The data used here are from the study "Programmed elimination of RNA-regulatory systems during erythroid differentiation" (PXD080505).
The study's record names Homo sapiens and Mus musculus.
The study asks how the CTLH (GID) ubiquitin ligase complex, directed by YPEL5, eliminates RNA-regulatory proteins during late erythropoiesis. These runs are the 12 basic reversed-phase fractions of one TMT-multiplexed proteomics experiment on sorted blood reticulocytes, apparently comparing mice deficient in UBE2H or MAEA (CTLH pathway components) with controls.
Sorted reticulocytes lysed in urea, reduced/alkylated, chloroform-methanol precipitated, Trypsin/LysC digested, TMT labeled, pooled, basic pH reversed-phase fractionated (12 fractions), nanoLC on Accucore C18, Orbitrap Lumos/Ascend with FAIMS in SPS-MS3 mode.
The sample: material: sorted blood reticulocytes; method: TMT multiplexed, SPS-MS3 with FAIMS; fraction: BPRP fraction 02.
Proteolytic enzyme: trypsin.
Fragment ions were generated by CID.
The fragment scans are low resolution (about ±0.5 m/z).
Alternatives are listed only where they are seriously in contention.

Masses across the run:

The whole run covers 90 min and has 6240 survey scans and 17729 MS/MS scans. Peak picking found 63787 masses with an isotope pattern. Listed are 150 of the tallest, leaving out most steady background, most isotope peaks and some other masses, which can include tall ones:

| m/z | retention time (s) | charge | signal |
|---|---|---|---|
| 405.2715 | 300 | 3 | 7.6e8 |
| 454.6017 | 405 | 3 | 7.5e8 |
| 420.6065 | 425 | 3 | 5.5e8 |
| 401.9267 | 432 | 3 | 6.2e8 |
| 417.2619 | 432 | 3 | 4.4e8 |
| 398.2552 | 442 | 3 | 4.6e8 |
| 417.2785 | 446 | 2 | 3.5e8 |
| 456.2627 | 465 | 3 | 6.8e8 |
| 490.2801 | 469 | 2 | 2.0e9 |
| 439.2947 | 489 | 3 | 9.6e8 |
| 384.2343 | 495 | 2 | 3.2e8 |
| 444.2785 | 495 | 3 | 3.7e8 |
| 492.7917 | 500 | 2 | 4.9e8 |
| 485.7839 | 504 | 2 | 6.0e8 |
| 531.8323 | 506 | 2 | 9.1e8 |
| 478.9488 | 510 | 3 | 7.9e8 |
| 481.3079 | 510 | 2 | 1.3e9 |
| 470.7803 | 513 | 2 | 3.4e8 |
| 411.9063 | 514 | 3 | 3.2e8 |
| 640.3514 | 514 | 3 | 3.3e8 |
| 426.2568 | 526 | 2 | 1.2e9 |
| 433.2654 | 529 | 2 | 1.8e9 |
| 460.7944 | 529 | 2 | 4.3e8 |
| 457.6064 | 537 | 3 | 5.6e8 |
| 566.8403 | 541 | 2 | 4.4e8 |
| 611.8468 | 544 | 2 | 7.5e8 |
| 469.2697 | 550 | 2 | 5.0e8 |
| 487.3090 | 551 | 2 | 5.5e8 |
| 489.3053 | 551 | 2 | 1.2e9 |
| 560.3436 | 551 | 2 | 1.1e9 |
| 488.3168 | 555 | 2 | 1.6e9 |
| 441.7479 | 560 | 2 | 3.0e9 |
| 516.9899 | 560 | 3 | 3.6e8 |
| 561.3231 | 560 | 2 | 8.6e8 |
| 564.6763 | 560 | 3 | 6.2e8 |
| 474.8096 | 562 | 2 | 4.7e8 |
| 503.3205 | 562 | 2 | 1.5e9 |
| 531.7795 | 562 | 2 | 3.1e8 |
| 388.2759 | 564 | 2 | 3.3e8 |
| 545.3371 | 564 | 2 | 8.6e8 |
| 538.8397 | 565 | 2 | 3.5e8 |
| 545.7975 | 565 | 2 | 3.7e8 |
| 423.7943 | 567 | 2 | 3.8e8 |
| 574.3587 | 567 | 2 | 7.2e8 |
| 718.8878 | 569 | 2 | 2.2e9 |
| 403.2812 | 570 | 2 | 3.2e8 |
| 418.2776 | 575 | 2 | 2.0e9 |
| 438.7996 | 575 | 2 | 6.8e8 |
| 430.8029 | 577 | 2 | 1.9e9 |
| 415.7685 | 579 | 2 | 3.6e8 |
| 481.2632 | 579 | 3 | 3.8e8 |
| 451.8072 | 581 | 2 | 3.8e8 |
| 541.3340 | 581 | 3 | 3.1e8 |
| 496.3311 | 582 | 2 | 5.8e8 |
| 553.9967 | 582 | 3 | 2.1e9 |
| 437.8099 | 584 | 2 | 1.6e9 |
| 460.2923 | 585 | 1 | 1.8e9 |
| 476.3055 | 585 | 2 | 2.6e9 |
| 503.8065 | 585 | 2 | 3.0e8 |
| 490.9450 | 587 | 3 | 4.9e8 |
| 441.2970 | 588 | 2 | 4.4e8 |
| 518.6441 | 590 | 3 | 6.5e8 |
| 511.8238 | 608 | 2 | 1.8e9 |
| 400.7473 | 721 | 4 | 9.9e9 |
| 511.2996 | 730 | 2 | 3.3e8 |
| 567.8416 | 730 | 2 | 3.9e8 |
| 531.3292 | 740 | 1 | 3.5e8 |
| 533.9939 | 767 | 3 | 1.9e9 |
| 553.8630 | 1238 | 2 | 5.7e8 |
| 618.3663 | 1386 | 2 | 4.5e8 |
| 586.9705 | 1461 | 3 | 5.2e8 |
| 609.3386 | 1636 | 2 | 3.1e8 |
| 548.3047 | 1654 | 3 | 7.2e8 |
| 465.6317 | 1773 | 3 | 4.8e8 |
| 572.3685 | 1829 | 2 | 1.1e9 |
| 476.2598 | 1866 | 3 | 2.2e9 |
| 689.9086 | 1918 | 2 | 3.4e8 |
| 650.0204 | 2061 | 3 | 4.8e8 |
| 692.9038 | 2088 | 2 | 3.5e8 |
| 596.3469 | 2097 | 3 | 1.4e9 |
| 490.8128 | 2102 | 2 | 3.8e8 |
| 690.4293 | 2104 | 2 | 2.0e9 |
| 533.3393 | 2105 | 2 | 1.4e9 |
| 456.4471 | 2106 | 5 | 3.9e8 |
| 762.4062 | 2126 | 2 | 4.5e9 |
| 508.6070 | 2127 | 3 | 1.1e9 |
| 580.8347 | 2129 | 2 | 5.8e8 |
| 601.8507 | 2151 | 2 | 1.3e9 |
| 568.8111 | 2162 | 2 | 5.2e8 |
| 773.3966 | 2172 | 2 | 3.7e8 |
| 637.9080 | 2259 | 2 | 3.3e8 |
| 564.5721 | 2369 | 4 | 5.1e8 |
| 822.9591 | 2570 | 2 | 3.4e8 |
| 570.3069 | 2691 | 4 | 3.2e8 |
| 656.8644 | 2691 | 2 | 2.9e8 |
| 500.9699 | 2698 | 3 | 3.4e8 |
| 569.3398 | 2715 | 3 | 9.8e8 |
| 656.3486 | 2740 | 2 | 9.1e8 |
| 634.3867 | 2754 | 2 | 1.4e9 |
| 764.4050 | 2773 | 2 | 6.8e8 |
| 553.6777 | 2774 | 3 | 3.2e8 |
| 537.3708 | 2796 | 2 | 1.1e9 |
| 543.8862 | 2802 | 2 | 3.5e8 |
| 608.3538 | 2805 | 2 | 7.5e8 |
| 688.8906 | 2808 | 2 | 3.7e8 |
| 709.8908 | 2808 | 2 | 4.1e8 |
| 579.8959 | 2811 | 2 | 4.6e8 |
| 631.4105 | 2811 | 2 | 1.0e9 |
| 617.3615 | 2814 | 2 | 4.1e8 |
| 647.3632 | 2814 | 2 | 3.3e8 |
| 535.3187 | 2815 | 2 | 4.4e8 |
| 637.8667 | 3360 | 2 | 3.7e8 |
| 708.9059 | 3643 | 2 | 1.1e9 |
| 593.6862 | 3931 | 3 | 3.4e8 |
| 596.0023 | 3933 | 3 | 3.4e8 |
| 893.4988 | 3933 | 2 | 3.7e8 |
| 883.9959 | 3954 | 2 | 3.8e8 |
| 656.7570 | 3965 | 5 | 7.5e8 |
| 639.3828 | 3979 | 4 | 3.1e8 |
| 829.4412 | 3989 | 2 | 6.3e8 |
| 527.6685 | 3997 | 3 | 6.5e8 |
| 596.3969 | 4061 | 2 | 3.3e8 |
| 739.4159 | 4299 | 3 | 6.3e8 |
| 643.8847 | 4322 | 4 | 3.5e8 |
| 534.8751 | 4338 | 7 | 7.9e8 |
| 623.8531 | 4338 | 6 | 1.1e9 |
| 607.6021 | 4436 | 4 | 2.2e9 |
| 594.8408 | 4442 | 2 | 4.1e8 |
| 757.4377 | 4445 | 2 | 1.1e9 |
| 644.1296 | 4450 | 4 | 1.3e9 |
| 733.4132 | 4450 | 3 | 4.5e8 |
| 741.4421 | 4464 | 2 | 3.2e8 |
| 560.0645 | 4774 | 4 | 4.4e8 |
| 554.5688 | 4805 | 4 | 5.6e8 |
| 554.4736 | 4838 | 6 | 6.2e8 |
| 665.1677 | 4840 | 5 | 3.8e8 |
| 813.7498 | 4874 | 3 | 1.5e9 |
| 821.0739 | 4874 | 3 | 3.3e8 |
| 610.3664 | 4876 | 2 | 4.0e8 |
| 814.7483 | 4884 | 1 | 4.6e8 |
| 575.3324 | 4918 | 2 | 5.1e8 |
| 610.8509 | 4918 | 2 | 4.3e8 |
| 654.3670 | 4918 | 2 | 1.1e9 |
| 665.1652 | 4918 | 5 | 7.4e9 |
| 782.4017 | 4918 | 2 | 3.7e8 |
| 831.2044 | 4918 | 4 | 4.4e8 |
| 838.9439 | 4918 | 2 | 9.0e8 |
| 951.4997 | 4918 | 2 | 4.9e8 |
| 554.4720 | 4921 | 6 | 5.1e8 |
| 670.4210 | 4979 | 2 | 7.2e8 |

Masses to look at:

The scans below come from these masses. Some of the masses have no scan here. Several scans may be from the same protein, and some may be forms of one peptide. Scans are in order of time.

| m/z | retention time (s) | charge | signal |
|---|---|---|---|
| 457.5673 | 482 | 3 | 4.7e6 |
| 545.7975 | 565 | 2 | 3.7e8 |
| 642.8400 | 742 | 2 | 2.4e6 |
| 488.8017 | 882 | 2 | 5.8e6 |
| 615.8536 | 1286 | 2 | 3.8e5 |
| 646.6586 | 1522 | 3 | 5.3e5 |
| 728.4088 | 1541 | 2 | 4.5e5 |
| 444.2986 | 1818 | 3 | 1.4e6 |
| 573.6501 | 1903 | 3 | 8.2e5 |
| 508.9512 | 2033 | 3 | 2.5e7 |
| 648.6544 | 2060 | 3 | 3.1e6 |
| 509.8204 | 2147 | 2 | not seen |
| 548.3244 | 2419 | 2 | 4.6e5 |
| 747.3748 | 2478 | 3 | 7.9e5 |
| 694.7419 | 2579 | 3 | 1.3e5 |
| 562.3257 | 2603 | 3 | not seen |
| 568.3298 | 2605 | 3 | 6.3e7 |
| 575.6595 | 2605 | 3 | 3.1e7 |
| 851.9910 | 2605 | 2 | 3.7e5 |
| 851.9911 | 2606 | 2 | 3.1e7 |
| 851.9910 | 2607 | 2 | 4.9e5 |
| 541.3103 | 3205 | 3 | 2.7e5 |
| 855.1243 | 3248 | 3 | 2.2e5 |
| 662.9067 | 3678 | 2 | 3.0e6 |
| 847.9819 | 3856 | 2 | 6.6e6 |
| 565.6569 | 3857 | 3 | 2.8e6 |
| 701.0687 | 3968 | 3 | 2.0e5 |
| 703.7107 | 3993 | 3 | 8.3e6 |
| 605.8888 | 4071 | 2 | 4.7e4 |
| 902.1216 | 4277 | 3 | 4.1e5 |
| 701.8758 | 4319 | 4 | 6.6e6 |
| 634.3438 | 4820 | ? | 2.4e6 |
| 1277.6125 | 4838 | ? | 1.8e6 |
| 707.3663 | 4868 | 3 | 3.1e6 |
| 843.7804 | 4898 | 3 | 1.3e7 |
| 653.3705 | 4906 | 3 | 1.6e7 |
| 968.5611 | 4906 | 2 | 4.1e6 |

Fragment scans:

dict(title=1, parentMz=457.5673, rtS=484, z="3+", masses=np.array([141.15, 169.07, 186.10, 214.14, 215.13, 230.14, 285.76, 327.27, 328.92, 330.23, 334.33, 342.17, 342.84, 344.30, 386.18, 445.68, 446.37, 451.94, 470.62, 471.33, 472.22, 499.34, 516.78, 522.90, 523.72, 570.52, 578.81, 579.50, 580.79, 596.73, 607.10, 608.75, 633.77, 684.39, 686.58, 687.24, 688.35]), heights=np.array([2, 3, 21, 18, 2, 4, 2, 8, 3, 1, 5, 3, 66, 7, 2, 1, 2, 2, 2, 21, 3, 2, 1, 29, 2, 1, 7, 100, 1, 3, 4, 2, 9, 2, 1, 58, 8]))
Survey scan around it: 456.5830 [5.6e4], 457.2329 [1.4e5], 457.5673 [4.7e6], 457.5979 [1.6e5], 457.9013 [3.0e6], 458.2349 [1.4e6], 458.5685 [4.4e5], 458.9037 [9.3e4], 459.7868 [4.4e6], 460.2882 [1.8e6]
Peak annotations: 687.24 is y5; 344.30 is y5++; 522.90 is y6++ +K[+229.1629]; 579.50 is y7++ +L; 214.14 is b2 +NV; 327.27 is b3 +L; 684.39 is b4 +K[+229.1629]; 342.84 is b4++; 186.10 is a2; 688.35 is y5 isotope
Best hit: NVLK[+229.1629]PNHC[+57.0215]C[+57.0215] (99%)

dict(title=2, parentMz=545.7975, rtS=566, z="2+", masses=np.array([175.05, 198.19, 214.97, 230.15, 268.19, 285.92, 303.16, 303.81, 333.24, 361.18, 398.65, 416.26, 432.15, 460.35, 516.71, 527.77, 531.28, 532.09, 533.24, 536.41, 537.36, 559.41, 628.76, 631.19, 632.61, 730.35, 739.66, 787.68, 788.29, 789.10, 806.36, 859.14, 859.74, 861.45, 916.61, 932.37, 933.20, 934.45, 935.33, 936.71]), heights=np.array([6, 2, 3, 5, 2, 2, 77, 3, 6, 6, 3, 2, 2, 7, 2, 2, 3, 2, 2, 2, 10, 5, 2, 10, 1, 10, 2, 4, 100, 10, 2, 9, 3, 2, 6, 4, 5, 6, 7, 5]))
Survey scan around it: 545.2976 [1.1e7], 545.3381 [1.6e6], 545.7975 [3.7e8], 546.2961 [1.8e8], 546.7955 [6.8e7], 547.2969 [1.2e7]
Peak annotations: 175.05 is y1 +R; 432.15 is y4 +AGE; 631.19 is y6 +AQ; 460.35 is b2 +[+229.1629]-MV; 531.28 is b3 +A; 333.24 is a1; 730.35 is y7 or b5
Best hit: [+229.1629]-MVAQAGER (99%)

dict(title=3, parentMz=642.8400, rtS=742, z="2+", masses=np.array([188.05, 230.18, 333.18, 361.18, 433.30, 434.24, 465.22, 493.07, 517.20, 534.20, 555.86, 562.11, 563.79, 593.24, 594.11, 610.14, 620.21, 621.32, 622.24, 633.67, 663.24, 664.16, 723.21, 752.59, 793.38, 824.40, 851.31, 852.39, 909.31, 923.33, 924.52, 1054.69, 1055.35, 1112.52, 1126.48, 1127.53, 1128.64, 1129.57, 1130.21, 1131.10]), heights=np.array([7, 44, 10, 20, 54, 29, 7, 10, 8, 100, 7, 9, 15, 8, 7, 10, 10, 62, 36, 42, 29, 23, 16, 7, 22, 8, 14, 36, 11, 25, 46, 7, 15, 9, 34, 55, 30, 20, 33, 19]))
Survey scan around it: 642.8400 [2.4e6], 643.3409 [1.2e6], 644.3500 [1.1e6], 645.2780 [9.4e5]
Peak annotations: 433.30 is y2 +GK[+229.1629]; 562.11 is y3 +E; 663.24 is y4 +T; 923.33 is y6 +ME; 361.18 is b1 +[+229.1629]-M; 621.32 is b3 +ME; 851.31 is b5 +TE; 333.18 is a1; 593.24 is a3; 633.67 is precursor-H2O++
Best hit: [+229.1629]-MMETEGK[+229.1629] as its M+1 isotope (90%)

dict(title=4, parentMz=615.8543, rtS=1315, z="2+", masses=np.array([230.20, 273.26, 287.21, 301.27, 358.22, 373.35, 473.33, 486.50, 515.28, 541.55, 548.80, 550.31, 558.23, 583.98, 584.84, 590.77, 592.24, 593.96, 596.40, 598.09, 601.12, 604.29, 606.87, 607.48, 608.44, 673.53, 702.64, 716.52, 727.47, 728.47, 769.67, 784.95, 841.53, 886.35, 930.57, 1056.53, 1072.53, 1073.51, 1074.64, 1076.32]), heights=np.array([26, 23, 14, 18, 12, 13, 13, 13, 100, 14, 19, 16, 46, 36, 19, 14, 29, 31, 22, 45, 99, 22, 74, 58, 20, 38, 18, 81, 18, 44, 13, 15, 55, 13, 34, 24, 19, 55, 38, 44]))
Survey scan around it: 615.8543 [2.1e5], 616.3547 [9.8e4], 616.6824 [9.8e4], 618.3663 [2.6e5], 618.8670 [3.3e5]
Peak annotations: 673.53 is y6; 930.57 is y9 +GAE; 301.27 is b1 +[+229.1629]-A; 358.22 is b2 +G; 558.23 is b4 +AE; 728.47 is b6 +GI; 841.53 is b7 +L; 1056.53 is b9 +TN; 373.35 is y3-NH3; 273.26 is a1; 606.87 is precursor-H2O++
Best hit: [+229.1629]-AGAEGILTNR (98%)

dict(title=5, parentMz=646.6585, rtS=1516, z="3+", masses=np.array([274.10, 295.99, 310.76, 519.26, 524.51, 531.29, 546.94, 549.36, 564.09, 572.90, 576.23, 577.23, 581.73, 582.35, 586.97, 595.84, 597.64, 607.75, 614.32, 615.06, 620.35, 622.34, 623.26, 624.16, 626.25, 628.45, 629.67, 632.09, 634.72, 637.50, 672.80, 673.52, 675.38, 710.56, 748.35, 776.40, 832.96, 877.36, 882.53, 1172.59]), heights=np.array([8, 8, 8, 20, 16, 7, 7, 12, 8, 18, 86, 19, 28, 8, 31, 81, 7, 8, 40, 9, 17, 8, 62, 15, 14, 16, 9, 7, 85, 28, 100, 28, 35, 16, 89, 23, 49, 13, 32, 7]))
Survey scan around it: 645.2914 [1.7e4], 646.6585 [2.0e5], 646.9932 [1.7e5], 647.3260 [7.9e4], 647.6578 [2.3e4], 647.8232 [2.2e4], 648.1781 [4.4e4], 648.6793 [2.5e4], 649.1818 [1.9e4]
Peak annotations: 274.10 is y2 +VR; 519.26 is y4 +NM; 576.23 is y5 +G; 675.38 is y6 +V; 776.40 is y7 +T; 877.36 is y8 +T; 595.84 is y11++ +PSE; 549.36 is b3 +[+229.1629]-M[+15.9949]TA; 620.35 is b4 +A; 310.76 is b4++; 748.35 is b5 +Q; 581.73 is b9++; 710.56 is b12++ +TVG; 832.96 is b14++ +NM; 882.53 is b15++ +V; 1172.59 is y11-H2O; 586.97 is y11-H2O++; 572.90 is b9-H2O++; 623.26 is b10-H2O++; 672.80 is b11-H2O++; 577.23 is y5 isotope
Best hit: [+229.1629]-M[+15.9949]TAAQPSETTVGNMVR (99%)

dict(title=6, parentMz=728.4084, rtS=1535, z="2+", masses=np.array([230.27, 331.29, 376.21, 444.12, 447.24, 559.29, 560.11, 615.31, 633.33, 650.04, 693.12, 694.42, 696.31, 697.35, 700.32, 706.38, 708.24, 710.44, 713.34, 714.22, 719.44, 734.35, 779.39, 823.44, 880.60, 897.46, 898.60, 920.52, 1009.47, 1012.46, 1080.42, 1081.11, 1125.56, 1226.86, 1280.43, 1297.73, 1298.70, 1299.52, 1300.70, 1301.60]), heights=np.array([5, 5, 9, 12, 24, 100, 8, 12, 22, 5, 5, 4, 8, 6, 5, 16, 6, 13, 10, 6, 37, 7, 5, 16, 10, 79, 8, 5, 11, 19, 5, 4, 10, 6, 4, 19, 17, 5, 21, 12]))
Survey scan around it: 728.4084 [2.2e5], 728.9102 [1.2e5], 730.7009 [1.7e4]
Peak annotations: 376.21 is y1 +K[+229.1629]; 447.24 is y2 +A; 633.33 is y4 +GE; 734.35 is y5 +T; 897.46 is y6 +Y; 1012.46 is y7 +D; 1125.56 is y8 +L; 331.29 is b1 +[+229.1629]-T; 444.12 is b2 +L; 559.29 is b3 +D; 823.44 is b5 +YT; 1009.47 is b7 +GE; 1080.42 is b8 +A; 615.31 is y4-H2O; 694.42 is a4; 719.44 is precursor-H2O++; 560.11 is b3 isotope; 898.60 is y6 isotope
Best hit: [+229.1629]-TLDYTGEAK[+229.1629] (99%)

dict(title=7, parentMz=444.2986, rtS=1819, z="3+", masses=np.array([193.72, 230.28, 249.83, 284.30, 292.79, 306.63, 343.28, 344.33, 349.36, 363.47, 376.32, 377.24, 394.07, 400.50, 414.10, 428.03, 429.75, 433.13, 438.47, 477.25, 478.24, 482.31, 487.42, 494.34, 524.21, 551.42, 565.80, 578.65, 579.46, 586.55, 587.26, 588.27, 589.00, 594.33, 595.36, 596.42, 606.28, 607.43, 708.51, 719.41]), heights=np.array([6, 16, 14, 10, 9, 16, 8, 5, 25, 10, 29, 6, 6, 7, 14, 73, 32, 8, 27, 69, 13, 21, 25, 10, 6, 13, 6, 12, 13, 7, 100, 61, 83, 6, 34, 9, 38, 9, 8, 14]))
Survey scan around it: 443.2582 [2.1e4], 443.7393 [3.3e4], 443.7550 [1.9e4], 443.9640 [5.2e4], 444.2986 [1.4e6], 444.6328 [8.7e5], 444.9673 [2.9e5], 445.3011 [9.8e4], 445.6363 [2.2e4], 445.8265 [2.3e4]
Peak annotations: 376.32 is y1 +K[+229.1629]; 477.25 is y2 +T; 606.28 is y3 +E; 719.41 is y4 +I; 193.72 is b1++ +[+229.1629]-R; 306.63 is b3++ +II; 363.47 is b4++ +I; 428.03 is b5++ +E; 482.31 is b2-NH3; 594.33 is b3-H2O; 595.36 is b3-NH3; 708.51 is b4-NH3; 438.47 is precursor-H2O+++; 377.24 is y1 isotope; 596.42 is b3-NH3 isotope; 607.43 is y3 isotope
Best hit: [+229.1629]-RIIIETK[+229.1629] (95%)

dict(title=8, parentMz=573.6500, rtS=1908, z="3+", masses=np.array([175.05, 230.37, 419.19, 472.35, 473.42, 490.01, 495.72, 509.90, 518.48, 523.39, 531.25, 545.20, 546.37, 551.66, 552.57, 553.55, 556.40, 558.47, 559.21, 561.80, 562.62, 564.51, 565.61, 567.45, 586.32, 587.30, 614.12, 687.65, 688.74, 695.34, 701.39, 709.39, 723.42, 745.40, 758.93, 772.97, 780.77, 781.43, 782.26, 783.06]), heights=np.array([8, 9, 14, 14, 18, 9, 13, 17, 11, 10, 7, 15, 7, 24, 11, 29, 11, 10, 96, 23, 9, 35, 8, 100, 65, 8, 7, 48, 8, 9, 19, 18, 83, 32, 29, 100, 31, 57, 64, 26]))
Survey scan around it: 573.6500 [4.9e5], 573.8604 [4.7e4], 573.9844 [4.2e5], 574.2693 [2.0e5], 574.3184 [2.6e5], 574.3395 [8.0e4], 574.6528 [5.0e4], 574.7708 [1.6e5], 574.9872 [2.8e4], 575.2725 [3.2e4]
Peak annotations: none made
Best hit: not identified

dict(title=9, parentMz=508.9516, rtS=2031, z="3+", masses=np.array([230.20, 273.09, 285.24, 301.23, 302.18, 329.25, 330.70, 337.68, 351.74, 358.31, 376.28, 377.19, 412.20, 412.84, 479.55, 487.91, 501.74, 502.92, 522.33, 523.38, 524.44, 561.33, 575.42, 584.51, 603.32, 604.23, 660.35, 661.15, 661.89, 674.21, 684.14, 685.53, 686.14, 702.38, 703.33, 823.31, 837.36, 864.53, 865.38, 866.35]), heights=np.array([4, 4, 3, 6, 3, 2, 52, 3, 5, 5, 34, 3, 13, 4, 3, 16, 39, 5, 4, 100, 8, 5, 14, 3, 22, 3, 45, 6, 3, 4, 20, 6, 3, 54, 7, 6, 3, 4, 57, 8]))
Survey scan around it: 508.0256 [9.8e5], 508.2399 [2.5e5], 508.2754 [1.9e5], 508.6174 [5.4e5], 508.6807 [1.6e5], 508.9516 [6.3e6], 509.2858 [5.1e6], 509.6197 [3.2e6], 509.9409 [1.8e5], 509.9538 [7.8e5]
Peak annotations: 376.28 is y1 +K[+229.1629]; 523.38 is y2 +F; 660.35 is y3 +H; 330.70 is y3++; 412.20 is y4++ +Y; 584.51 is y7++ +MNV; 603.32 is b3 +[+229.1629]-QMN; 702.38 is b4 +V; 351.74 is b4++; 865.38 is b5 +Y; 501.74 is b6++ +H; 575.42 is b7++ +F; 377.19 is y1 isotope; 524.44 is y2 isotope; 604.23 is b3 isotope; 703.33 is b4 isotope; 866.35 is b5 isotope
Best hit: [+229.1629]-QMNVYHFK[+229.1629] (99%)

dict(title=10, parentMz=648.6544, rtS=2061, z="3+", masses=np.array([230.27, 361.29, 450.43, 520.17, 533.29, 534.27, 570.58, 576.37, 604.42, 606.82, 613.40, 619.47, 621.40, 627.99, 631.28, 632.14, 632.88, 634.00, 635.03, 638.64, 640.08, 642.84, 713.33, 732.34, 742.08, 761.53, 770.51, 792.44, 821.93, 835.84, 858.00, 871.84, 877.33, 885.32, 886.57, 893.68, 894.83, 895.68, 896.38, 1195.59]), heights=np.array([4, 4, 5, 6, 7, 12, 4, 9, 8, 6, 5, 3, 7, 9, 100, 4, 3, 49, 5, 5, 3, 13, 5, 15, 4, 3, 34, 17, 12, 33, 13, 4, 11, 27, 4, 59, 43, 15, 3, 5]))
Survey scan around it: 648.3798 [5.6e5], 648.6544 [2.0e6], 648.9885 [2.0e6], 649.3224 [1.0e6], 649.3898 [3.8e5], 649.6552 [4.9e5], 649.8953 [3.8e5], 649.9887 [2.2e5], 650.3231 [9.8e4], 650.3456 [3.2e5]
Peak annotations: 576.37 is y5; 877.33 is y8 +TTV; 606.82 is y11++ +PSE[+21.9819]; 742.08 is y14++ +AAQ; 792.44 is y15++ +T; 361.29 is b1 +[+229.1629]-M; 533.29 is b3 +TA; 604.42 is b4 +A; 732.34 is b5 +Q; 534.27 is b8++ +PSE[+21.9819]; 713.33 is b12++; 770.51 is b13++ +N; 835.84 is b14++ +M; 885.32 is b15++ +V; 1195.59 is y11-NH3; 761.53 is b13-H2O++; 642.84 is precursor-H2O+++
Best hit: [+229.1629]-MTAAQPSETTVGNMVR with a sodium ion in place of a proton (+21.982 Da); the site is not settled (40%); alternatively something unlisted (60%)

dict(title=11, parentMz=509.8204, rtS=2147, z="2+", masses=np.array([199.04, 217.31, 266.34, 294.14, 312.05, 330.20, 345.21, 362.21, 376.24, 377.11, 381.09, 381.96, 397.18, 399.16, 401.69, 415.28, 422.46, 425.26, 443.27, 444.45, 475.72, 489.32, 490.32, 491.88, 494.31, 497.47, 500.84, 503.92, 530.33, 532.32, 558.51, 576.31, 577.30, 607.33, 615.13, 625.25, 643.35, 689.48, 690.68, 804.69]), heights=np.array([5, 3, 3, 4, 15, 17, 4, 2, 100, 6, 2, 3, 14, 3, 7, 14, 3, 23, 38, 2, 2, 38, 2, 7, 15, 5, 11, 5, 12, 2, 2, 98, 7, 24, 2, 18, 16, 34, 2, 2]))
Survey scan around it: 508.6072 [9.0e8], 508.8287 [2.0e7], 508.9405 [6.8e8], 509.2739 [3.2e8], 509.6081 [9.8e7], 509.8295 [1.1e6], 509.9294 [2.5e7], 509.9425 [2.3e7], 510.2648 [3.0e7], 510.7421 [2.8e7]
Peak annotations: 376.24 is y1 +K[+229.1629]; 489.32 is y2 +L; 576.31 is y3 +S; 689.48 is y4 +I; 345.21 is y4++; 401.69 is y5++ +I; 330.20 is b3 +ESI; 443.27 is b4 +I; 530.33 is b5 +S; 643.35 is b6 +L; 199.04 is b2-H2O; 312.05 is b3-H2O; 425.26 is b4-H2O; 625.25 is b6-H2O; 415.28 is a4; 500.84 is precursor-H2O++; 377.11 is y1 isotope; 444.45 is b4 isotope; 490.32 is y2 isotope; 577.30 is y3 isotope
Best hit: ESIISLK[+229.1629] (99%)

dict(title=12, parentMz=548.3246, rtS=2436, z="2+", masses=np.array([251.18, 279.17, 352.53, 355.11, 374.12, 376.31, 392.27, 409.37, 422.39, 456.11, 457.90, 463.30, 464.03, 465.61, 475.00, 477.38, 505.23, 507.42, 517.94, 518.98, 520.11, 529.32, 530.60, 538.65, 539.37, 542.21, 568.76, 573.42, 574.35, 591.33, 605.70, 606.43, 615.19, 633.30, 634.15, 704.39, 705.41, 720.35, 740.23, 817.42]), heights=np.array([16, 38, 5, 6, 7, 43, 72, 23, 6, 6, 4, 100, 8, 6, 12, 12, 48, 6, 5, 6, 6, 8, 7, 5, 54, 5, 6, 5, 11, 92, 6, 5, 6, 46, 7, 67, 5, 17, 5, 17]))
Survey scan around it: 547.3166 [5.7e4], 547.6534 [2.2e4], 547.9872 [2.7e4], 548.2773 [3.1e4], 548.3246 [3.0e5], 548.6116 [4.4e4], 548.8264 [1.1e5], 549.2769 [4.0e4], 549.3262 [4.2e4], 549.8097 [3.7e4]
Peak annotations: 376.31 is y1 +K[+229.1629]; 463.30 is y2 +S; 591.33 is y3 +Q; 704.39 is y4 +L; 817.42 is y5 +I; 409.37 is y5++; 279.17 is b2 +MF; 392.27 is b3 +I; 505.23 is b4 +L; 633.30 is b5 +Q; 720.35 is b6 +S; 573.42 is y3-H2O; 574.35 is y3-NH3; 374.12 is b3-H2O; 251.18 is a2; 539.37 is precursor-H2O++; 634.15 is b5 isotope; 705.41 is y4 isotope
Best hit: MFILQSK[+229.1629] (50%); alternatively MFLIQSK[+229.1629] (50%)
The sequence fits with Ile and with Leu.

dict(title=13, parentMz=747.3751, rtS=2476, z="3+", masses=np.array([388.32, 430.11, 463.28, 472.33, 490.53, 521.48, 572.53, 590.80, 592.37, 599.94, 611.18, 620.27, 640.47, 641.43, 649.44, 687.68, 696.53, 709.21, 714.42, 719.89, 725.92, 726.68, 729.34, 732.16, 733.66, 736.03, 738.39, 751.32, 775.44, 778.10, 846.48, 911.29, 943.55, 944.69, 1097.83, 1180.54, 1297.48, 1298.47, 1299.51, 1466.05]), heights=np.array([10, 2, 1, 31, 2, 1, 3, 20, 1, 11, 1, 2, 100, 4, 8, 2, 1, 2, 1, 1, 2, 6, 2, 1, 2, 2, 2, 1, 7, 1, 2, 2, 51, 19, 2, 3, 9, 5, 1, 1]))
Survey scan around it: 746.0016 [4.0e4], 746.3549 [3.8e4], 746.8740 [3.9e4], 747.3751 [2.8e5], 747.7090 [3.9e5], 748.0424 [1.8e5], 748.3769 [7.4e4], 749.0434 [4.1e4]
Peak annotations: 775.44 is y5; 388.32 is y5++; 943.55 is y7 +PA; 572.53 is y9++ +TV; 911.29 is b5; 599.94 is b8++ +GET; 1297.48 is b9 +V; 649.44 is b9++; 1180.54 is b8-H2O; 590.80 is b8-H2O++; 640.47 is b9-H2O++; 472.33 is y2-H2O or y7++; 944.69 is y7 isotope; 1298.47 is b9 isotope
Best hit: [+229.1629]-DQFMC[+57.0215]GETVPAPSTNK[+229.1629] (99%)

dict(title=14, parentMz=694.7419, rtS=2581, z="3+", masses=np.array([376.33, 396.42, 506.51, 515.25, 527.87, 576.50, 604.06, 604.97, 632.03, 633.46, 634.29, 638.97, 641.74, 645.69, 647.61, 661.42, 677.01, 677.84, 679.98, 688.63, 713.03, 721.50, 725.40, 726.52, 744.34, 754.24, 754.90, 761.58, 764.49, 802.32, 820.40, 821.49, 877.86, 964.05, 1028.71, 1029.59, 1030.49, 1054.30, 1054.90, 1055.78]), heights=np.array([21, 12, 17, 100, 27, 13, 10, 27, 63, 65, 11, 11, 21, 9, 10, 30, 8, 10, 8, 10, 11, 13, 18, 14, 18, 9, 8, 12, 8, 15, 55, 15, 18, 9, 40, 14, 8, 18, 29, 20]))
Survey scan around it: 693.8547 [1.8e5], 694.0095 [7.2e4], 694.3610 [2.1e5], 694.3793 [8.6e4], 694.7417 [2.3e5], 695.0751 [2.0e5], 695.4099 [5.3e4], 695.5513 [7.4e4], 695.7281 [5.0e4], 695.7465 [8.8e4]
Peak annotations: 376.33 is y1 +K[+229.1629]; 576.50 is y3 +SL; 633.46 is y4 +G; 761.58 is y5 +Q; 1028.71 is y8 +PGI; 515.25 is y8++; 632.03 is y10++ +PH; 877.86 is y14++; 721.50 is b4; 820.40 is b5 +V; 527.87 is b7++ +PH; 604.97 is b9++ +PG; 661.42 is b10++ +I; 725.40 is b11++ +Q; 754.24 is b12++ +G; 634.29 is y4 isotope; 821.49 is b5 isotope; 1029.59 is y8 isotope
Best hit: [+229.1629]-VYQTVPHPGIQGSLK[+229.1629] (99%)

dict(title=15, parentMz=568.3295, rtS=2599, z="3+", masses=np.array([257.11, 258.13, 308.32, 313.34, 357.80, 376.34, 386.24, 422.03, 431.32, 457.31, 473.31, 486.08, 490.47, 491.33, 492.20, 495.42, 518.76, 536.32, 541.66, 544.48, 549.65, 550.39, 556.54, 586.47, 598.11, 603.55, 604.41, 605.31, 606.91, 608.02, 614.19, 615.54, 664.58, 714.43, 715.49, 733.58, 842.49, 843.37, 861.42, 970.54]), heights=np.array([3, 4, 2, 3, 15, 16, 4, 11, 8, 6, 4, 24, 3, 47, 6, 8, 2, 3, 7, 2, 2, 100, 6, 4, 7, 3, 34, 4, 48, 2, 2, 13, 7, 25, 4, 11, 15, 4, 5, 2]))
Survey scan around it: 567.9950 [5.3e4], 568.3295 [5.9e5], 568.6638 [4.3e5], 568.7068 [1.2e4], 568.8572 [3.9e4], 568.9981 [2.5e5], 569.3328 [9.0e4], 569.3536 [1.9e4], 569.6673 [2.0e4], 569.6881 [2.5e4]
Peak annotations: 376.34 is y1 +K[+229.1629]; 491.33 is y2 +D; 604.41 is y3 +L; 733.58 is y4 +E; 861.42 is y5 +Q; 431.32 is y5++; 495.42 is y6++ +Q; 457.31 is b3 +[+229.1629]-GAV; 544.48 is b4 +S; 714.43 is b6 +AV; 357.80 is b6++; 842.49 is b7 +Q; 422.03 is b7++; 970.54 is b8 +Q; 486.08 is b8++; 550.39 is b9++ +E; 606.91 is b10++ +L; 473.31 is y2-H2O; 586.47 is y3-H2O; 492.20 is y2 isotope; 605.31 is y3 isotope; 843.37 is b7 isotope
Best hit: [+229.1629]-GAVSAVQQELDK[+229.1629] (99%)

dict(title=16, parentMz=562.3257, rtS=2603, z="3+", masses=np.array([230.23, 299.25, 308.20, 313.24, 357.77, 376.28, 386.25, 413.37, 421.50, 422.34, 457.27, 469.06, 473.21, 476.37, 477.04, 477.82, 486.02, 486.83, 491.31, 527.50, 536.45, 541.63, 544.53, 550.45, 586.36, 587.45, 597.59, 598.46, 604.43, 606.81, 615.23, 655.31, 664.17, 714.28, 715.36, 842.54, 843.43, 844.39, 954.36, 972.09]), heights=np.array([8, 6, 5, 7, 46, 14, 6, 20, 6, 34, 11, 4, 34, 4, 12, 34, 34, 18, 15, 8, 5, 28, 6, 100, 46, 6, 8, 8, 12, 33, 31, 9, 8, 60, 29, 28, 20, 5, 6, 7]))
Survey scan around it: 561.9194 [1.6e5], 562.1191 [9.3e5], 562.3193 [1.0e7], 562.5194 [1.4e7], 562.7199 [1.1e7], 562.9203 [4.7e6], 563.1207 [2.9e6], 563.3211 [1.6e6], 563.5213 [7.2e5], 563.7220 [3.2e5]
Peak annotations: none made
Best hit: none found

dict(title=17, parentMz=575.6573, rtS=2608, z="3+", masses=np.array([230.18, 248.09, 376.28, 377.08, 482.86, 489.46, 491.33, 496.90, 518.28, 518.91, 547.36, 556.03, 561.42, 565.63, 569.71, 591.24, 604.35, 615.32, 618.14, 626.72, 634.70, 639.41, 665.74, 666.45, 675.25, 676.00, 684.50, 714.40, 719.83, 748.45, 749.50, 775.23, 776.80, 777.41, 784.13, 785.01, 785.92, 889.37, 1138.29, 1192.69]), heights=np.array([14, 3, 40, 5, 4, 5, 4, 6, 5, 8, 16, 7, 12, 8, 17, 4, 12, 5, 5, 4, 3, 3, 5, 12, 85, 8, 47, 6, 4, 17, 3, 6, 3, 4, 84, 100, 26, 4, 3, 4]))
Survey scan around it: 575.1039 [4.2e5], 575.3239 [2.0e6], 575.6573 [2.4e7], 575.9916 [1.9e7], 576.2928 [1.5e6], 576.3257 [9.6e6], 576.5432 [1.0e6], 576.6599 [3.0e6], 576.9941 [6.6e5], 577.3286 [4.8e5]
Compared with scan 15, the neutral mass is about 21.98 Da heavier. Recurring here: that scan's b6, y1, y2 and y3. Moved by the same mass, divided by the ion's charge: scan 15's b9++ to 561.42, b10++ to 618.14.
Peak annotations: 376.28 is y1 +K[+229.1629]; 491.33 is y2 +D; 604.35 is y3 +L; 556.03 is y7++; 591.24 is y8++ +A; 634.70 is y9++ +S; 684.50 is y10++ +V; 719.83 is y11++ +A; 615.32 is b5; 714.40 is b6 +V; 561.42 is b9++ +QQE[+21.9819]; 618.14 is b10++ +L; 675.25 is b11++ +D; 666.45 is b11-H2O++; 569.71 is precursor-H2O+++; 377.08 is y1 isotope
Best hit: [+229.1629]-GAVSAVQQELDK[+229.1629] + a sodium ion in place of a proton (+21.982 Da) (site open) (90%)

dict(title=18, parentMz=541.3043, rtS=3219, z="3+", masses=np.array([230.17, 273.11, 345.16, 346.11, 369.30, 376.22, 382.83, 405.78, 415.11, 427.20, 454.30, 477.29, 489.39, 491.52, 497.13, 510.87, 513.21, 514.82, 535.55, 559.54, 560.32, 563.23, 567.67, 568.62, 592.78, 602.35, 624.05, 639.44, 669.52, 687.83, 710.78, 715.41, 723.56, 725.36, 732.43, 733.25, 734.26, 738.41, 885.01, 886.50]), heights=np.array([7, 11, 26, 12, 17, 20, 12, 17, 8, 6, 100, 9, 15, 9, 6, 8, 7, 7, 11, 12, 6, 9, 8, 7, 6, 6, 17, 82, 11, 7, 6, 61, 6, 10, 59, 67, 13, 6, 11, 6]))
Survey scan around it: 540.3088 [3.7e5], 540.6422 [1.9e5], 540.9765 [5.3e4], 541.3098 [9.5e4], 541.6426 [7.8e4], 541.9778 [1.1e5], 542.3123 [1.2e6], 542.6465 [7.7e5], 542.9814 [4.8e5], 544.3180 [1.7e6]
Peak annotations: none made
Best hit: no peptide assigned

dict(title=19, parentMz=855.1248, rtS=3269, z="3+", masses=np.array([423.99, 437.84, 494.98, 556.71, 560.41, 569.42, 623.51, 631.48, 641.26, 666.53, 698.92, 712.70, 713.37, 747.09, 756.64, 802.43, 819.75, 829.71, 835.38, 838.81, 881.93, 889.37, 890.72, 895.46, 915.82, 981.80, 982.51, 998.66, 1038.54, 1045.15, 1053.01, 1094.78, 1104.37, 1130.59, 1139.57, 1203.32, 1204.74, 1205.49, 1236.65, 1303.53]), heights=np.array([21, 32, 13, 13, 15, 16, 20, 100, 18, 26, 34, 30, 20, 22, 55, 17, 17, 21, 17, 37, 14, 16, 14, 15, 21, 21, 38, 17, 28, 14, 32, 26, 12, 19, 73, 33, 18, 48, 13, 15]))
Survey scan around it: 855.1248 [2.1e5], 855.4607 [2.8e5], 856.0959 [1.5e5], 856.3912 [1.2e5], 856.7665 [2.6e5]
Peak annotations: 802.43 is y7; 889.37 is y8 +S; 1139.57 is y10 +SY; 437.84 is b4++; 631.48 is b7++ +IC[+57.0215]N; 713.37 is b8++ +Y; 756.64 is b9++ +S; 881.93 is b11++ +YS; 981.80 is b13++ +SN; 1038.54 is b14++ +I; 1130.59 is b6-NH3
Best hit: [+229.1629]-K[+229.1629]GTEIC[+57.0215]NYSYSSNILSIR (99%)

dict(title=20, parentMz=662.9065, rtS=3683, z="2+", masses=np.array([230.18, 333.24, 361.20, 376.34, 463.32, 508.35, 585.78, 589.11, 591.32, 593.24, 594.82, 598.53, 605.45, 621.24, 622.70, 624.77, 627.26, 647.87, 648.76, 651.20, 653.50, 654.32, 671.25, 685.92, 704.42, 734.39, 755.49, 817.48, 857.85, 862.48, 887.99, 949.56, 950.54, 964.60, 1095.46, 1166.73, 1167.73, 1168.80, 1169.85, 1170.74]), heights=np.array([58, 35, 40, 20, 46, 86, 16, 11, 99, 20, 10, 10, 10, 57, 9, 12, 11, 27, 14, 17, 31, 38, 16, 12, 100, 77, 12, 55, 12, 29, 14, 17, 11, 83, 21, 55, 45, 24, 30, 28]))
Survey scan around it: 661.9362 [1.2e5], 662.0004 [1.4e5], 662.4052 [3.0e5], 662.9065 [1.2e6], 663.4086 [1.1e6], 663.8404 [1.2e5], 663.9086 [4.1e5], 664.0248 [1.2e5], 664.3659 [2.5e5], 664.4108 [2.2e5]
Peak annotations: 376.34 is y1 +K[+229.1629]; 463.32 is y2 +S; 591.32 is y3 +Q; 704.42 is y4 +L; 817.48 is y5 +I; 964.60 is y6 +F; 361.20 is b1 +[+229.1629]-M; 508.35 is b2 +F; 621.24 is b3 +I; 734.39 is b4 +L; 862.48 is b5 +Q; 949.56 is b6 +S; 333.24 is a1; 593.24 is a3; 654.32 is precursor-H2O++; 950.54 is b6 isotope
Best hit: [+229.1629]-MFILQSK[+229.1629] (90%); alternatively [+229.1629]-MFLIQSK[+229.1629] (10%)
The sequence fits with Ile and with Leu.

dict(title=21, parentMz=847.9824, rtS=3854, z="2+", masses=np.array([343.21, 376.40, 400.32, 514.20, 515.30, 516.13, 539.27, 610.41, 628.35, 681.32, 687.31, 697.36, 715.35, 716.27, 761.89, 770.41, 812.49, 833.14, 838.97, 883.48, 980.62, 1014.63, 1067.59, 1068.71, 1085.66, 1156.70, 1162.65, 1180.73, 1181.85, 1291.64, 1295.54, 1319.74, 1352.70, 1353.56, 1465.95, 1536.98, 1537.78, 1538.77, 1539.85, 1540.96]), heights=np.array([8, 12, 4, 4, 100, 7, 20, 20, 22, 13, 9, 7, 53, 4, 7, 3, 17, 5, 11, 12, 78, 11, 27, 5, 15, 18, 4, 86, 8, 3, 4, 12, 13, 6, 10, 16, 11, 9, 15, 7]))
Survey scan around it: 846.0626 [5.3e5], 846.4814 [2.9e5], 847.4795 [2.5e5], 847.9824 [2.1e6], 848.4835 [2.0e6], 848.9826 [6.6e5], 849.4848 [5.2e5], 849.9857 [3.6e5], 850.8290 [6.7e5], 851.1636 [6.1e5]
Peak annotations: 376.40 is y1 +K[+229.1629]; 539.27 is y2 +Y; 681.32 is y4 +AA; 980.62 is y7 +PAM; 1067.59 is y8 +S; 1180.73 is y9 +L; 1295.54 is y10 +D; 1352.70 is y11 +G; 343.21 is b1 +[+229.1629]-L; 400.32 is b2 +G; 515.30 is b3 +D; 628.35 is b4 +L; 715.35 is b5 +S; 1014.63 is b8 +PAM; 1085.66 is b9 +A; 1156.70 is b10 +A; 1319.74 is b11 +Y; 1162.65 is y9-H2O; 697.36 is b5-H2O; 687.31 is a5; 1291.64 is a11; 610.41 is y3 or b4-H2O; 812.49 is y5 or b6; 883.48 is y6 or b7; 838.97 is precursor-H2O++; 516.13 is b3 isotope; 716.27 is b5 isotope; 1068.71 is y8 isotope; 1181.85 is y9 isotope; 1353.56 is y11 isotope
Best hit: [+229.1629]-LGDLSPAMAAYK[+229.1629] (99%)

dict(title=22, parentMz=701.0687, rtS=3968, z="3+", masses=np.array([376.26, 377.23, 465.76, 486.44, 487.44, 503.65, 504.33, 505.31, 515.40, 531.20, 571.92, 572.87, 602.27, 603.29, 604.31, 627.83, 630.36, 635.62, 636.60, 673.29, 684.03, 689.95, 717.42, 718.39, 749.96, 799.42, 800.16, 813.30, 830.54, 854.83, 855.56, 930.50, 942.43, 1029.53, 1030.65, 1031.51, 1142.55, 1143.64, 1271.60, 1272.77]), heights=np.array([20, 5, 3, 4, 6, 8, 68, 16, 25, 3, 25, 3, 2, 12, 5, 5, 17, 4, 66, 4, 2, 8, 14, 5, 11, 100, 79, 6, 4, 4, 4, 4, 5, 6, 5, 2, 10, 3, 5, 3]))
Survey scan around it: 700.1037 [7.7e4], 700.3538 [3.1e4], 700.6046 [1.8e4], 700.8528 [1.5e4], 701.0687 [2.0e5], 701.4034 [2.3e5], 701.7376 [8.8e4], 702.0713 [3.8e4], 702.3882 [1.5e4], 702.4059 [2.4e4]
Peak annotations: 376.26 is y1 +K[+229.1629]; 504.33 is y2 +Q; 603.29 is y3 +V; 717.42 is y4 +N; 830.54 is y5 +L; 602.27 is b3 +[+229.1629]-QED; 930.50 is b6 +TLN; 1029.53 is b7 +V; 515.40 is b7++; 1142.55 is b8 +I; 571.92 is b8++; 1271.60 is b9 +E; 636.60 is b9++; 749.96 is b11++ +LN; 799.42 is b12++ +V; 684.03 is b10-H2O++; 377.23 is y1 isotope; 505.31 is y2 isotope; 604.31 is y3 isotope; 718.39 is y4 isotope; 1030.65 is b7 isotope; 1143.64 is b8 isotope; 1272.77 is b9 isotope
Best hit: [+229.1629]-QEDTLNVIELNVQK[+229.1629] (99%)

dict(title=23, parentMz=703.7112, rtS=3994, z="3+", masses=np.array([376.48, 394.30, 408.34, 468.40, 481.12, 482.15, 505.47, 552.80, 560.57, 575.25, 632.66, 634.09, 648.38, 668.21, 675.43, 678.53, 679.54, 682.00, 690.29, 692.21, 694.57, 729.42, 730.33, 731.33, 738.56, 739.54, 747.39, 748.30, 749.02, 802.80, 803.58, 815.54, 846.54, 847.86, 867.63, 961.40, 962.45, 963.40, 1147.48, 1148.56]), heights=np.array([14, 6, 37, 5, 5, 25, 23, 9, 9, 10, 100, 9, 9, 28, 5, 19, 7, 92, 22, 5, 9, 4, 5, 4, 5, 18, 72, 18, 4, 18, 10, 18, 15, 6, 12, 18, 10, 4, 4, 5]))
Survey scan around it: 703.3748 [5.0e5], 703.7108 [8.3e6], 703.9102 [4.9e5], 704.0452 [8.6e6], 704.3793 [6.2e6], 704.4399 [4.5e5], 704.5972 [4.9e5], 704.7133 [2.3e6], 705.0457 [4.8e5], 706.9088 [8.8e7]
Peak annotations: 376.48 is y1 +K[+229.1629]; 505.47 is y2 +E; 690.29 is y4 +GQ; 747.39 is y5 +G; 846.54 is y6 +V; 961.40 is y7 +D; 1147.48 is y8 +W; 678.53 is b4; 815.54 is b5 +H; 408.34 is b5++; 482.15 is b6++ +F; 1148.56 is b7 +W; 575.25 is b7++; 632.66 is b8++ +D; 682.00 is b9++ +V; 802.80 is b12++ +GGQ; 867.63 is b13++ +E; 729.42 is y5-H2O; 679.54 is b4 isotope; 748.30 is y5 isotope
Best hit: [+229.1629]-TVTFHFWDVGGQEK[+229.1629] (99%)

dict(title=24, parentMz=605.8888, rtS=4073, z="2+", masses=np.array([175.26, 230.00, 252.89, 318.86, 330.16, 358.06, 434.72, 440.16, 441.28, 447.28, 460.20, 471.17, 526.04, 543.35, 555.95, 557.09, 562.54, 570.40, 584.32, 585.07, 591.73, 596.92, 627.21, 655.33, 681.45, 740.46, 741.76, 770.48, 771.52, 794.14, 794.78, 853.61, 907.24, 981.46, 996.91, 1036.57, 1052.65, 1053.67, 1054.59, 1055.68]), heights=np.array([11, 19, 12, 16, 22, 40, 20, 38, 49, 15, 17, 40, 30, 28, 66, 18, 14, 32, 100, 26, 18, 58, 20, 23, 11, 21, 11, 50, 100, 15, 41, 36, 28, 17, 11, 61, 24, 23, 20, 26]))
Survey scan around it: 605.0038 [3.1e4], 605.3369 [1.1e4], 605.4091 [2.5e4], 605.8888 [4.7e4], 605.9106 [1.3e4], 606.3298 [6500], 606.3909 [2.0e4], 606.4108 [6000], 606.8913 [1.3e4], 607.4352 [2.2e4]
Peak annotations: 175.26 is y1 +R; 627.21 is y5; 740.46 is y6 +L; 853.61 is y7 +L; 358.06 is b1 +[+229.1629]-Q; 471.17 is b2 +L; 584.32 is b3 +L; 681.45 is b4 +P; 1036.57 is b7 +LLE; 330.16 is a1; 596.92 is precursor-H2O++
Best hit: [+229.1629]-QLLPLLER (99%)

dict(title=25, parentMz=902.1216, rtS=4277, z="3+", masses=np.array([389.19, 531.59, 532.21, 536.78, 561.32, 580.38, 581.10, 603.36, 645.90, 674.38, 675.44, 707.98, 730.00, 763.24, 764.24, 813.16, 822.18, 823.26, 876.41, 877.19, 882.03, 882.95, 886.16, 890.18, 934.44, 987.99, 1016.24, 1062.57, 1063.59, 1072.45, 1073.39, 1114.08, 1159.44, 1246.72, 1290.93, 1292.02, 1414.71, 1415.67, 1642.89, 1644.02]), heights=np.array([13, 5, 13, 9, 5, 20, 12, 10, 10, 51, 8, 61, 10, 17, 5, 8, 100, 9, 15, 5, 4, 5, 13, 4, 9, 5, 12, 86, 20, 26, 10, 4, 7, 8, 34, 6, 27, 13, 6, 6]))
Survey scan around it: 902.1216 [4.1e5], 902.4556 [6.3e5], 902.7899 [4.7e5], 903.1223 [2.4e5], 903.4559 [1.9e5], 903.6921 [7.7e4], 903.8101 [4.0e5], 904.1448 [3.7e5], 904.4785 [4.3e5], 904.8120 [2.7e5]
Peak annotations: 532.21 is y5; 603.36 is y6 +A; 763.24 is y7 +C[+57.0215]; 876.41 is y8 +I; 536.78 is y10++ +PV; 580.38 is y11++ +S; 1246.72 is y12 +S; 1414.71 is y14 +PA; 707.98 is y14++; 1642.89 is y16 +PM; 822.18 is y16++; 886.16 is y17++ +Q; 1016.24 is y19++ +PY; 561.32 is b3 +[+229.1629]-VMT; 674.38 is b4 +I; 934.44 is b6 +PY; 1062.57 is b7 +Q; 1290.93 is b9 +PM; 645.90 is b9++; 730.00 is b11++ +PA; 1114.08 is y21-H2O++; 1072.45 is y10 or y20++; 675.44 is b4 isotope; 764.24 is y7 isotope; 1063.59 is b7 isotope; 1292.02 is b9 isotope; 1415.67 is y14 isotope; 1644.02 is y16 isotope
Best hit: [+229.1629]-VMTIPYQPMPASSPVIC[+57.0215]AGGQDR (99%)

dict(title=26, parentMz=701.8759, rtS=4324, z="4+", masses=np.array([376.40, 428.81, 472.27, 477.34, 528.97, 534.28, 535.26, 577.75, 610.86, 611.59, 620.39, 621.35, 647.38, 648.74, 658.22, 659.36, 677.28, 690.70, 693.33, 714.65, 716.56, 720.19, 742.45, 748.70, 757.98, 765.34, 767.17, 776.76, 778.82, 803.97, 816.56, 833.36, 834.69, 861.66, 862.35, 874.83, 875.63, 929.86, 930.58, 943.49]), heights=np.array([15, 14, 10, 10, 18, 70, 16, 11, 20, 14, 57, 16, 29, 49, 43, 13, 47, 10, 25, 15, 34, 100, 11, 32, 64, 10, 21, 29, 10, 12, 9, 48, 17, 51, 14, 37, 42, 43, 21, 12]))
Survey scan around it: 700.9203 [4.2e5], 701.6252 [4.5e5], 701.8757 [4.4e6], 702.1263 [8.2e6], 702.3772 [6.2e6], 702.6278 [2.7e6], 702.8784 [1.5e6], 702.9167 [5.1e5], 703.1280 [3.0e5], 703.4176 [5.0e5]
Peak annotations: 376.40 is y1 +K[+229.1629]; 477.34 is y2 +T; 534.28 is y3 +G; 647.38 is y4 +I; 833.36 is y6 +GE; 874.83 is y14++; 716.56 is b5; 943.49 is b7 +IN; 861.66 is b14++; 929.86 is b15++ +H; 816.56 is y6-NH3; 535.26 is y3 isotope
Best hit: [+229.1629]-AQTEGINISEEALNHLGEIGTK[+229.1629], carrying a sodium ion in place of a proton (+21.982 Da) at an undetermined site (90%)

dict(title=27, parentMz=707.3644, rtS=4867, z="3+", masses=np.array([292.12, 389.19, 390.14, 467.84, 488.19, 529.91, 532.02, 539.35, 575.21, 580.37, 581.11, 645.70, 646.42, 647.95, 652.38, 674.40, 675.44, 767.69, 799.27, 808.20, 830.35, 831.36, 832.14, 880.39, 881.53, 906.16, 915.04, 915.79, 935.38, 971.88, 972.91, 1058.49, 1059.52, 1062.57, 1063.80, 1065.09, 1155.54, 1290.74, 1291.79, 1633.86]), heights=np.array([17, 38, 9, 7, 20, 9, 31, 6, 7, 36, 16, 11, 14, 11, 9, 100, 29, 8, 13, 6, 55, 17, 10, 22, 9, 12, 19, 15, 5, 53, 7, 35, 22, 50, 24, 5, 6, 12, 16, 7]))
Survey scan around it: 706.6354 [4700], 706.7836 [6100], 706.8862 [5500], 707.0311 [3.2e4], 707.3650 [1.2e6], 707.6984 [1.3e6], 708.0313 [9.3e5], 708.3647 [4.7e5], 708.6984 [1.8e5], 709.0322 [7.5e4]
Relative to scan 25, this peptide measures about 584.27 Da lighter. The peaks in common include that scan's b4, b7, b9 and b9++. Moved by the same mass: scan 25's y8 to 292.12 (y2 here), y14 to 830.35 (y8 here), y16 to 1058.49 (y10 here).
Peak annotations: 292.12 is y2 +IC[+57.0215]; 488.19 is y4 +PV; 575.21 is y5 +S; 830.35 is y8 +PAS; 1058.49 is y10 +PM; 674.40 is b4; 467.84 is b6++ +PY; 1062.57 is b7 +Q; 532.02 is b7++; 580.37 is b8++ +P; 1290.74 is b9 +M; 645.70 is b9++; 915.04 is b15++; 971.88 is b16++ +I; 808.20 is b13-H2O++; 906.16 is b15-H2O++; 675.44 is b4 isotope; 831.36 is y8 isotope; 1059.52 is y10 isotope
Best hit: [+229.1629]-VMTIPYQPMPASSPVIC[+57.0215] (90%)

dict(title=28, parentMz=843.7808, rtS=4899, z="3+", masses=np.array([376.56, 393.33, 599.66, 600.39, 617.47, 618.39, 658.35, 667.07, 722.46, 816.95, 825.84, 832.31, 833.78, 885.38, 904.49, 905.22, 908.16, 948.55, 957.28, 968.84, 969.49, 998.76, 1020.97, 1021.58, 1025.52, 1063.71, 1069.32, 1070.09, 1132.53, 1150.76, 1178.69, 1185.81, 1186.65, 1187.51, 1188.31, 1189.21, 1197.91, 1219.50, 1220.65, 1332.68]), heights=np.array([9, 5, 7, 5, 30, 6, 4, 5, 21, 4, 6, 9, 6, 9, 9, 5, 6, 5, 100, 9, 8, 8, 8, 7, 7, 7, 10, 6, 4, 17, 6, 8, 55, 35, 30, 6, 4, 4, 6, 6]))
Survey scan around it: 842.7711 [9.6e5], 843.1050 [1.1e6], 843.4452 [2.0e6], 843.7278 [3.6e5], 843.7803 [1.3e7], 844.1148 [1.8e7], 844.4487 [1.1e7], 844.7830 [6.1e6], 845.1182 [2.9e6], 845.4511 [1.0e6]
Peak annotations: 376.56 is y1 +K[+229.1629]; 617.47 is y3 +QI; 1132.53 is y8; 1219.50 is y9 +S; 1332.68 is y10 +L; 667.07 is y10++; 904.49 is y14++; 968.84 is y15++ +E; 1025.52 is y16++ +L; 1069.32 is y17++ +S; 393.33 is b1 +[+229.1629]-Y; 722.46 is b4 +SLE; 885.38 is b5 +Y; 998.76 is b6 +I; 957.28 is b15++; 1020.97 is b16++ +Q; 600.39 is y3-NH3; 618.39 is y3 isotope
Best hit: [+229.1629]-YSLEYIQALSGSSFDQIK[+229.1629] plus a sodium ion in place of a proton (+21.982 Da), site not determined (90%)

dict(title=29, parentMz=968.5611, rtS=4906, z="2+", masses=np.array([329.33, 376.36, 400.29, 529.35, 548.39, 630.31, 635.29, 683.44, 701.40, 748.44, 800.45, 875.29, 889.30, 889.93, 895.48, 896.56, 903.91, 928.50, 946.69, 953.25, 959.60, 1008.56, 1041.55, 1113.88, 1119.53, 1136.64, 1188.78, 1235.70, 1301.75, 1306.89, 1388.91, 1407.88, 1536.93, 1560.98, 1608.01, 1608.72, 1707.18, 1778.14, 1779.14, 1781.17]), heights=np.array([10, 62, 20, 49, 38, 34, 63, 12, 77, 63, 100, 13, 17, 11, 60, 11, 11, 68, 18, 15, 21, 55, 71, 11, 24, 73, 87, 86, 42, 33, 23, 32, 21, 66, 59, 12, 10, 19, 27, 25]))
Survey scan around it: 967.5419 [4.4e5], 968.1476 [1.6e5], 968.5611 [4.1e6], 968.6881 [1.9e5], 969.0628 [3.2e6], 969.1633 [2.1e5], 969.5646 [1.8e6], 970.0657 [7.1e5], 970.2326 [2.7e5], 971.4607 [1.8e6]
Peak annotations: 376.36 is y1 +K[+229.1629]; 548.39 is y3 +GD; 635.29 is y4 +S; 748.44 is y5 +I; 895.48 is y6 +F; 1008.56 is y7 +L; 1136.64 is y8 +Q; 1235.70 is y9 +V; 1306.89 is y10 +A; 1407.88 is y11 +T; 1536.93 is y12 +E; 1608.01 is y13 +A; 329.33 is b1 +[+229.1629]-V; 400.29 is b2 +A; 529.35 is b3 +E; 630.31 is b4 +T; 701.40 is b5 +A; 800.45 is b6 +V; 928.50 is b7 +Q; 1041.55 is b8 +L; 1188.78 is b9 +F; 1301.75 is b10 +I; 1388.91 is b11 +S; 1560.98 is b13 +GD; 1119.53 is y8-NH3; 683.44 is b5-H2O; 959.60 is precursor-H2O++; 896.56 is y6 isotope
Best hit: [+229.1629]-VAETAVQLFISGDK[+229.1629] (99%)

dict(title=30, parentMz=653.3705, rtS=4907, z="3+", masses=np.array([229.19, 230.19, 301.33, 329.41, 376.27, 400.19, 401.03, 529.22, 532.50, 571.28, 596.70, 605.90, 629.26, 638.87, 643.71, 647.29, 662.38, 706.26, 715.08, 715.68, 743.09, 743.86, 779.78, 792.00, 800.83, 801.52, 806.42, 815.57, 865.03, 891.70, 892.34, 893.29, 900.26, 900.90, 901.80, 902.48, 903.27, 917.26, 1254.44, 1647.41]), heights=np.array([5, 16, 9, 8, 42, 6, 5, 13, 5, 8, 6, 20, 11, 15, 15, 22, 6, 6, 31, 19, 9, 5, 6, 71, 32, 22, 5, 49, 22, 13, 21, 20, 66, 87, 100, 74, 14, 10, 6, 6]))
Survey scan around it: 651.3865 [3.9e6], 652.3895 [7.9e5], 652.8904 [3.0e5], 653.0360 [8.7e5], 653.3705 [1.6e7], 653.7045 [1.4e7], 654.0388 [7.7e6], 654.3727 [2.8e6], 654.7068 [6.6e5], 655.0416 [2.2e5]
Relative to scan 29, this peptide measures about 21.98 Da heavier. Shared peaks include that scan's b2, b3 and y1. Moved by the same mass: that scan's y6 to 917.26.
Peak annotations: 376.27 is y1 +K[+229.1629]; 917.26 is y6; 629.26 is y9++ +VQL; 715.68 is y11++ +TA; 779.78 is y12++ +E; 815.57 is y13++ +A; 400.19 is b2 +[+229.1629]-VA; 529.22 is b3 +E; 792.00 is b13++; 706.26 is y11-H2O++; 806.42 is y13-H2O++; 301.33 is a1; 647.29 is precursor-H2O+++
Best hit: [+229.1629]-VAETAVQLFISGDK[+229.1629] with a sodium ion in place of a proton (+21.982 Da); the site is not settled (90%)

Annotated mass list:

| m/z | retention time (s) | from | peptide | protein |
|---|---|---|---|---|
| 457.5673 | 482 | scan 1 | NVLK[+229.1629]PNHC[+57.0215]C[+57.0215] | Uros |
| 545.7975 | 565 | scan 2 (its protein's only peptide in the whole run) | [+229.1629]-MVAQAGER | Engase (rests on one peptide) |
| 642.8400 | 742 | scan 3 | [+229.1629]-MMETEGK[+229.1629] as its M+1 isotope | Gemin5 |
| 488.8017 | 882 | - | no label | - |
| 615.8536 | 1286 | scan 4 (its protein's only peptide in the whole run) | [+229.1629]-AGAEGILTNR | Vav1 (rests on one peptide) |
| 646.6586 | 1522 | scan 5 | [+229.1629]-M[+15.9949]TAAQPSETTVGNMVR | Eif2b2 |
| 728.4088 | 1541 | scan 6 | [+229.1629]-TLDYTGEAK[+229.1629] | Stx11 |
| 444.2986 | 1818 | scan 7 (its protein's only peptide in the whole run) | [+229.1629]-RIIIETK[+229.1629] | Podxl (or a close relative) (rests on one peptide) |
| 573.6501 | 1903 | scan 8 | no label | - |
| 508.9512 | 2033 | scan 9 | [+229.1629]-QMNVYHFK[+229.1629] | Wipi1 |
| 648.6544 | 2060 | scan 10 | [+229.1629]-MTAAQPSETTVGNMVR with a sodium ion in place of a proton (+21.982 Da); the site is not settled (only a guess) | Eif2b2, if the peptide is right |
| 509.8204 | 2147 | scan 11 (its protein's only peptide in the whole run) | ESIISLK[+229.1629] | Exoc3 (rests on one peptide) |
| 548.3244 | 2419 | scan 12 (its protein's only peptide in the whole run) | MFILQSK[+229.1629] (I or L uncertain) | Pfdn1 (or a close relative) (rests on one peptide) |
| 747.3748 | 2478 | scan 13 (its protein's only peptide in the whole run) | [+229.1629]-DQFMC[+57.0215]GETVPAPSTNK[+229.1629] | Dph3 (rests on one peptide) |
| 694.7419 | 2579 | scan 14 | [+229.1629]-VYQTVPHPGIQGSLK[+229.1629] | Uros |
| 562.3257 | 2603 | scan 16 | no label | - |
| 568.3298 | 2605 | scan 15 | [+229.1629]-GAVSAVQQELDK[+229.1629] | Metap2 |
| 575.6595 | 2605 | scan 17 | [+229.1629]-GAVSAVQQELDK[+229.1629] and a sodium ion in place of a proton (+21.982 Da), position not fixed by the fragments | Metap2 |
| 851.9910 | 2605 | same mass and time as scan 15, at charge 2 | [+229.1629]-GAVSAVQQELDK[+229.1629] | Metap2 |
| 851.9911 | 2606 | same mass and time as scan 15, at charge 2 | [+229.1629]-GAVSAVQQELDK[+229.1629] | Metap2 |
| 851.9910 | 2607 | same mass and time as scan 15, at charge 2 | [+229.1629]-GAVSAVQQELDK[+229.1629] | Metap2 |
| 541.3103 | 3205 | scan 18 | no label | - |
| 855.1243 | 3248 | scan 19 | [+229.1629]-K[+229.1629]GTEIC[+57.0215]NYSYSSNILSIR | Wipi1 |
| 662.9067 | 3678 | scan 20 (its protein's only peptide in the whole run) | [+229.1629]-MFILQSK[+229.1629] | Pfdn1 (or a close relative) (rests on one peptide) |
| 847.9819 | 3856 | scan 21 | [+229.1629]-LGDLSPAMAAYK[+229.1629] | Gemin5 |
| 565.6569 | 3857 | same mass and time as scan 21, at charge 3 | [+229.1629]-LGDLSPAMAAYK[+229.1629] | Gemin5 |
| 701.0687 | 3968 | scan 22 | [+229.1629]-QEDTLNVIELNVQK[+229.1629] | Stx11 |
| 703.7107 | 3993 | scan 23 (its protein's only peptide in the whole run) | [+229.1629]-TVTFHFWDVGGQEK[+229.1629] | Arl4a (rests on one peptide) |
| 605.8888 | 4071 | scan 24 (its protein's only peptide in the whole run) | [+229.1629]-QLLPLLER | Tango6 (rests on one peptide) |
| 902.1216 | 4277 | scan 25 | [+229.1629]-VMTIPYQPMPASSPVIC[+57.0215]AGGQDR | Pcbp1 |
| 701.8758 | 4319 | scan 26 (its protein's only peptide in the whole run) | [+229.1629]-AQTEGINISEEALNHLGEIGTK[+229.1629] and a sodium ion in place of a proton (+21.982 Da), position not fixed by the fragments | Ruvbl1 (rests on one peptide) |
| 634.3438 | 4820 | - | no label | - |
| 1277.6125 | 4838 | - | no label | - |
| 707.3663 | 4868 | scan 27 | [+229.1629]-VMTIPYQPMPASSPVIC[+57.0215] | Pcbp1 |
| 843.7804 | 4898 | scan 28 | [+229.1629]-YSLEYIQALSGSSFDQIK[+229.1629] + a sodium ion in place of a proton (+21.982 Da) (site open) | Uros |
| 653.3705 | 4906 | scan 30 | [+229.1629]-VAETAVQLFISGDK[+229.1629] with a sodium ion in place of a proton (+21.982 Da); the site is not settled | Etf1 |
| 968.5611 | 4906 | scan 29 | [+229.1629]-VAETAVQLFISGDK[+229.1629] | Etf1 |

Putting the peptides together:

- Scans 1, 14 and 28: 3 peptides of Uroporphyrinogen-III synthase (Uros, P51163). These scans cover residues 167-181, 203-220 and 257-265 of its 265 residues.
- Scans 3 and 21: 2 peptides of Gem-associated protein 5 (Gemin5, Q8BX17). These scans cover residues 904-910 and 1262-1273 of its 1502 residues.
- Scans 6 and 22: 2 peptides of Syntaxin-11 (Stx11, Q9D3G5). These scans cover residues 238-260 of its 287 residues.
- Scans 9 and 19: 2 peptides of WD repeat domain phosphoinositide-interacting protein 1 (Wipi1, Q8R3E3). These scans cover residues 82-107 of its 446 residues.
- Scans 25 and 27: 2 peptides of Poly(rC)-binding protein 1 (Pcbp1, P60335). These scans cover residues 178-200 of its 356 residues.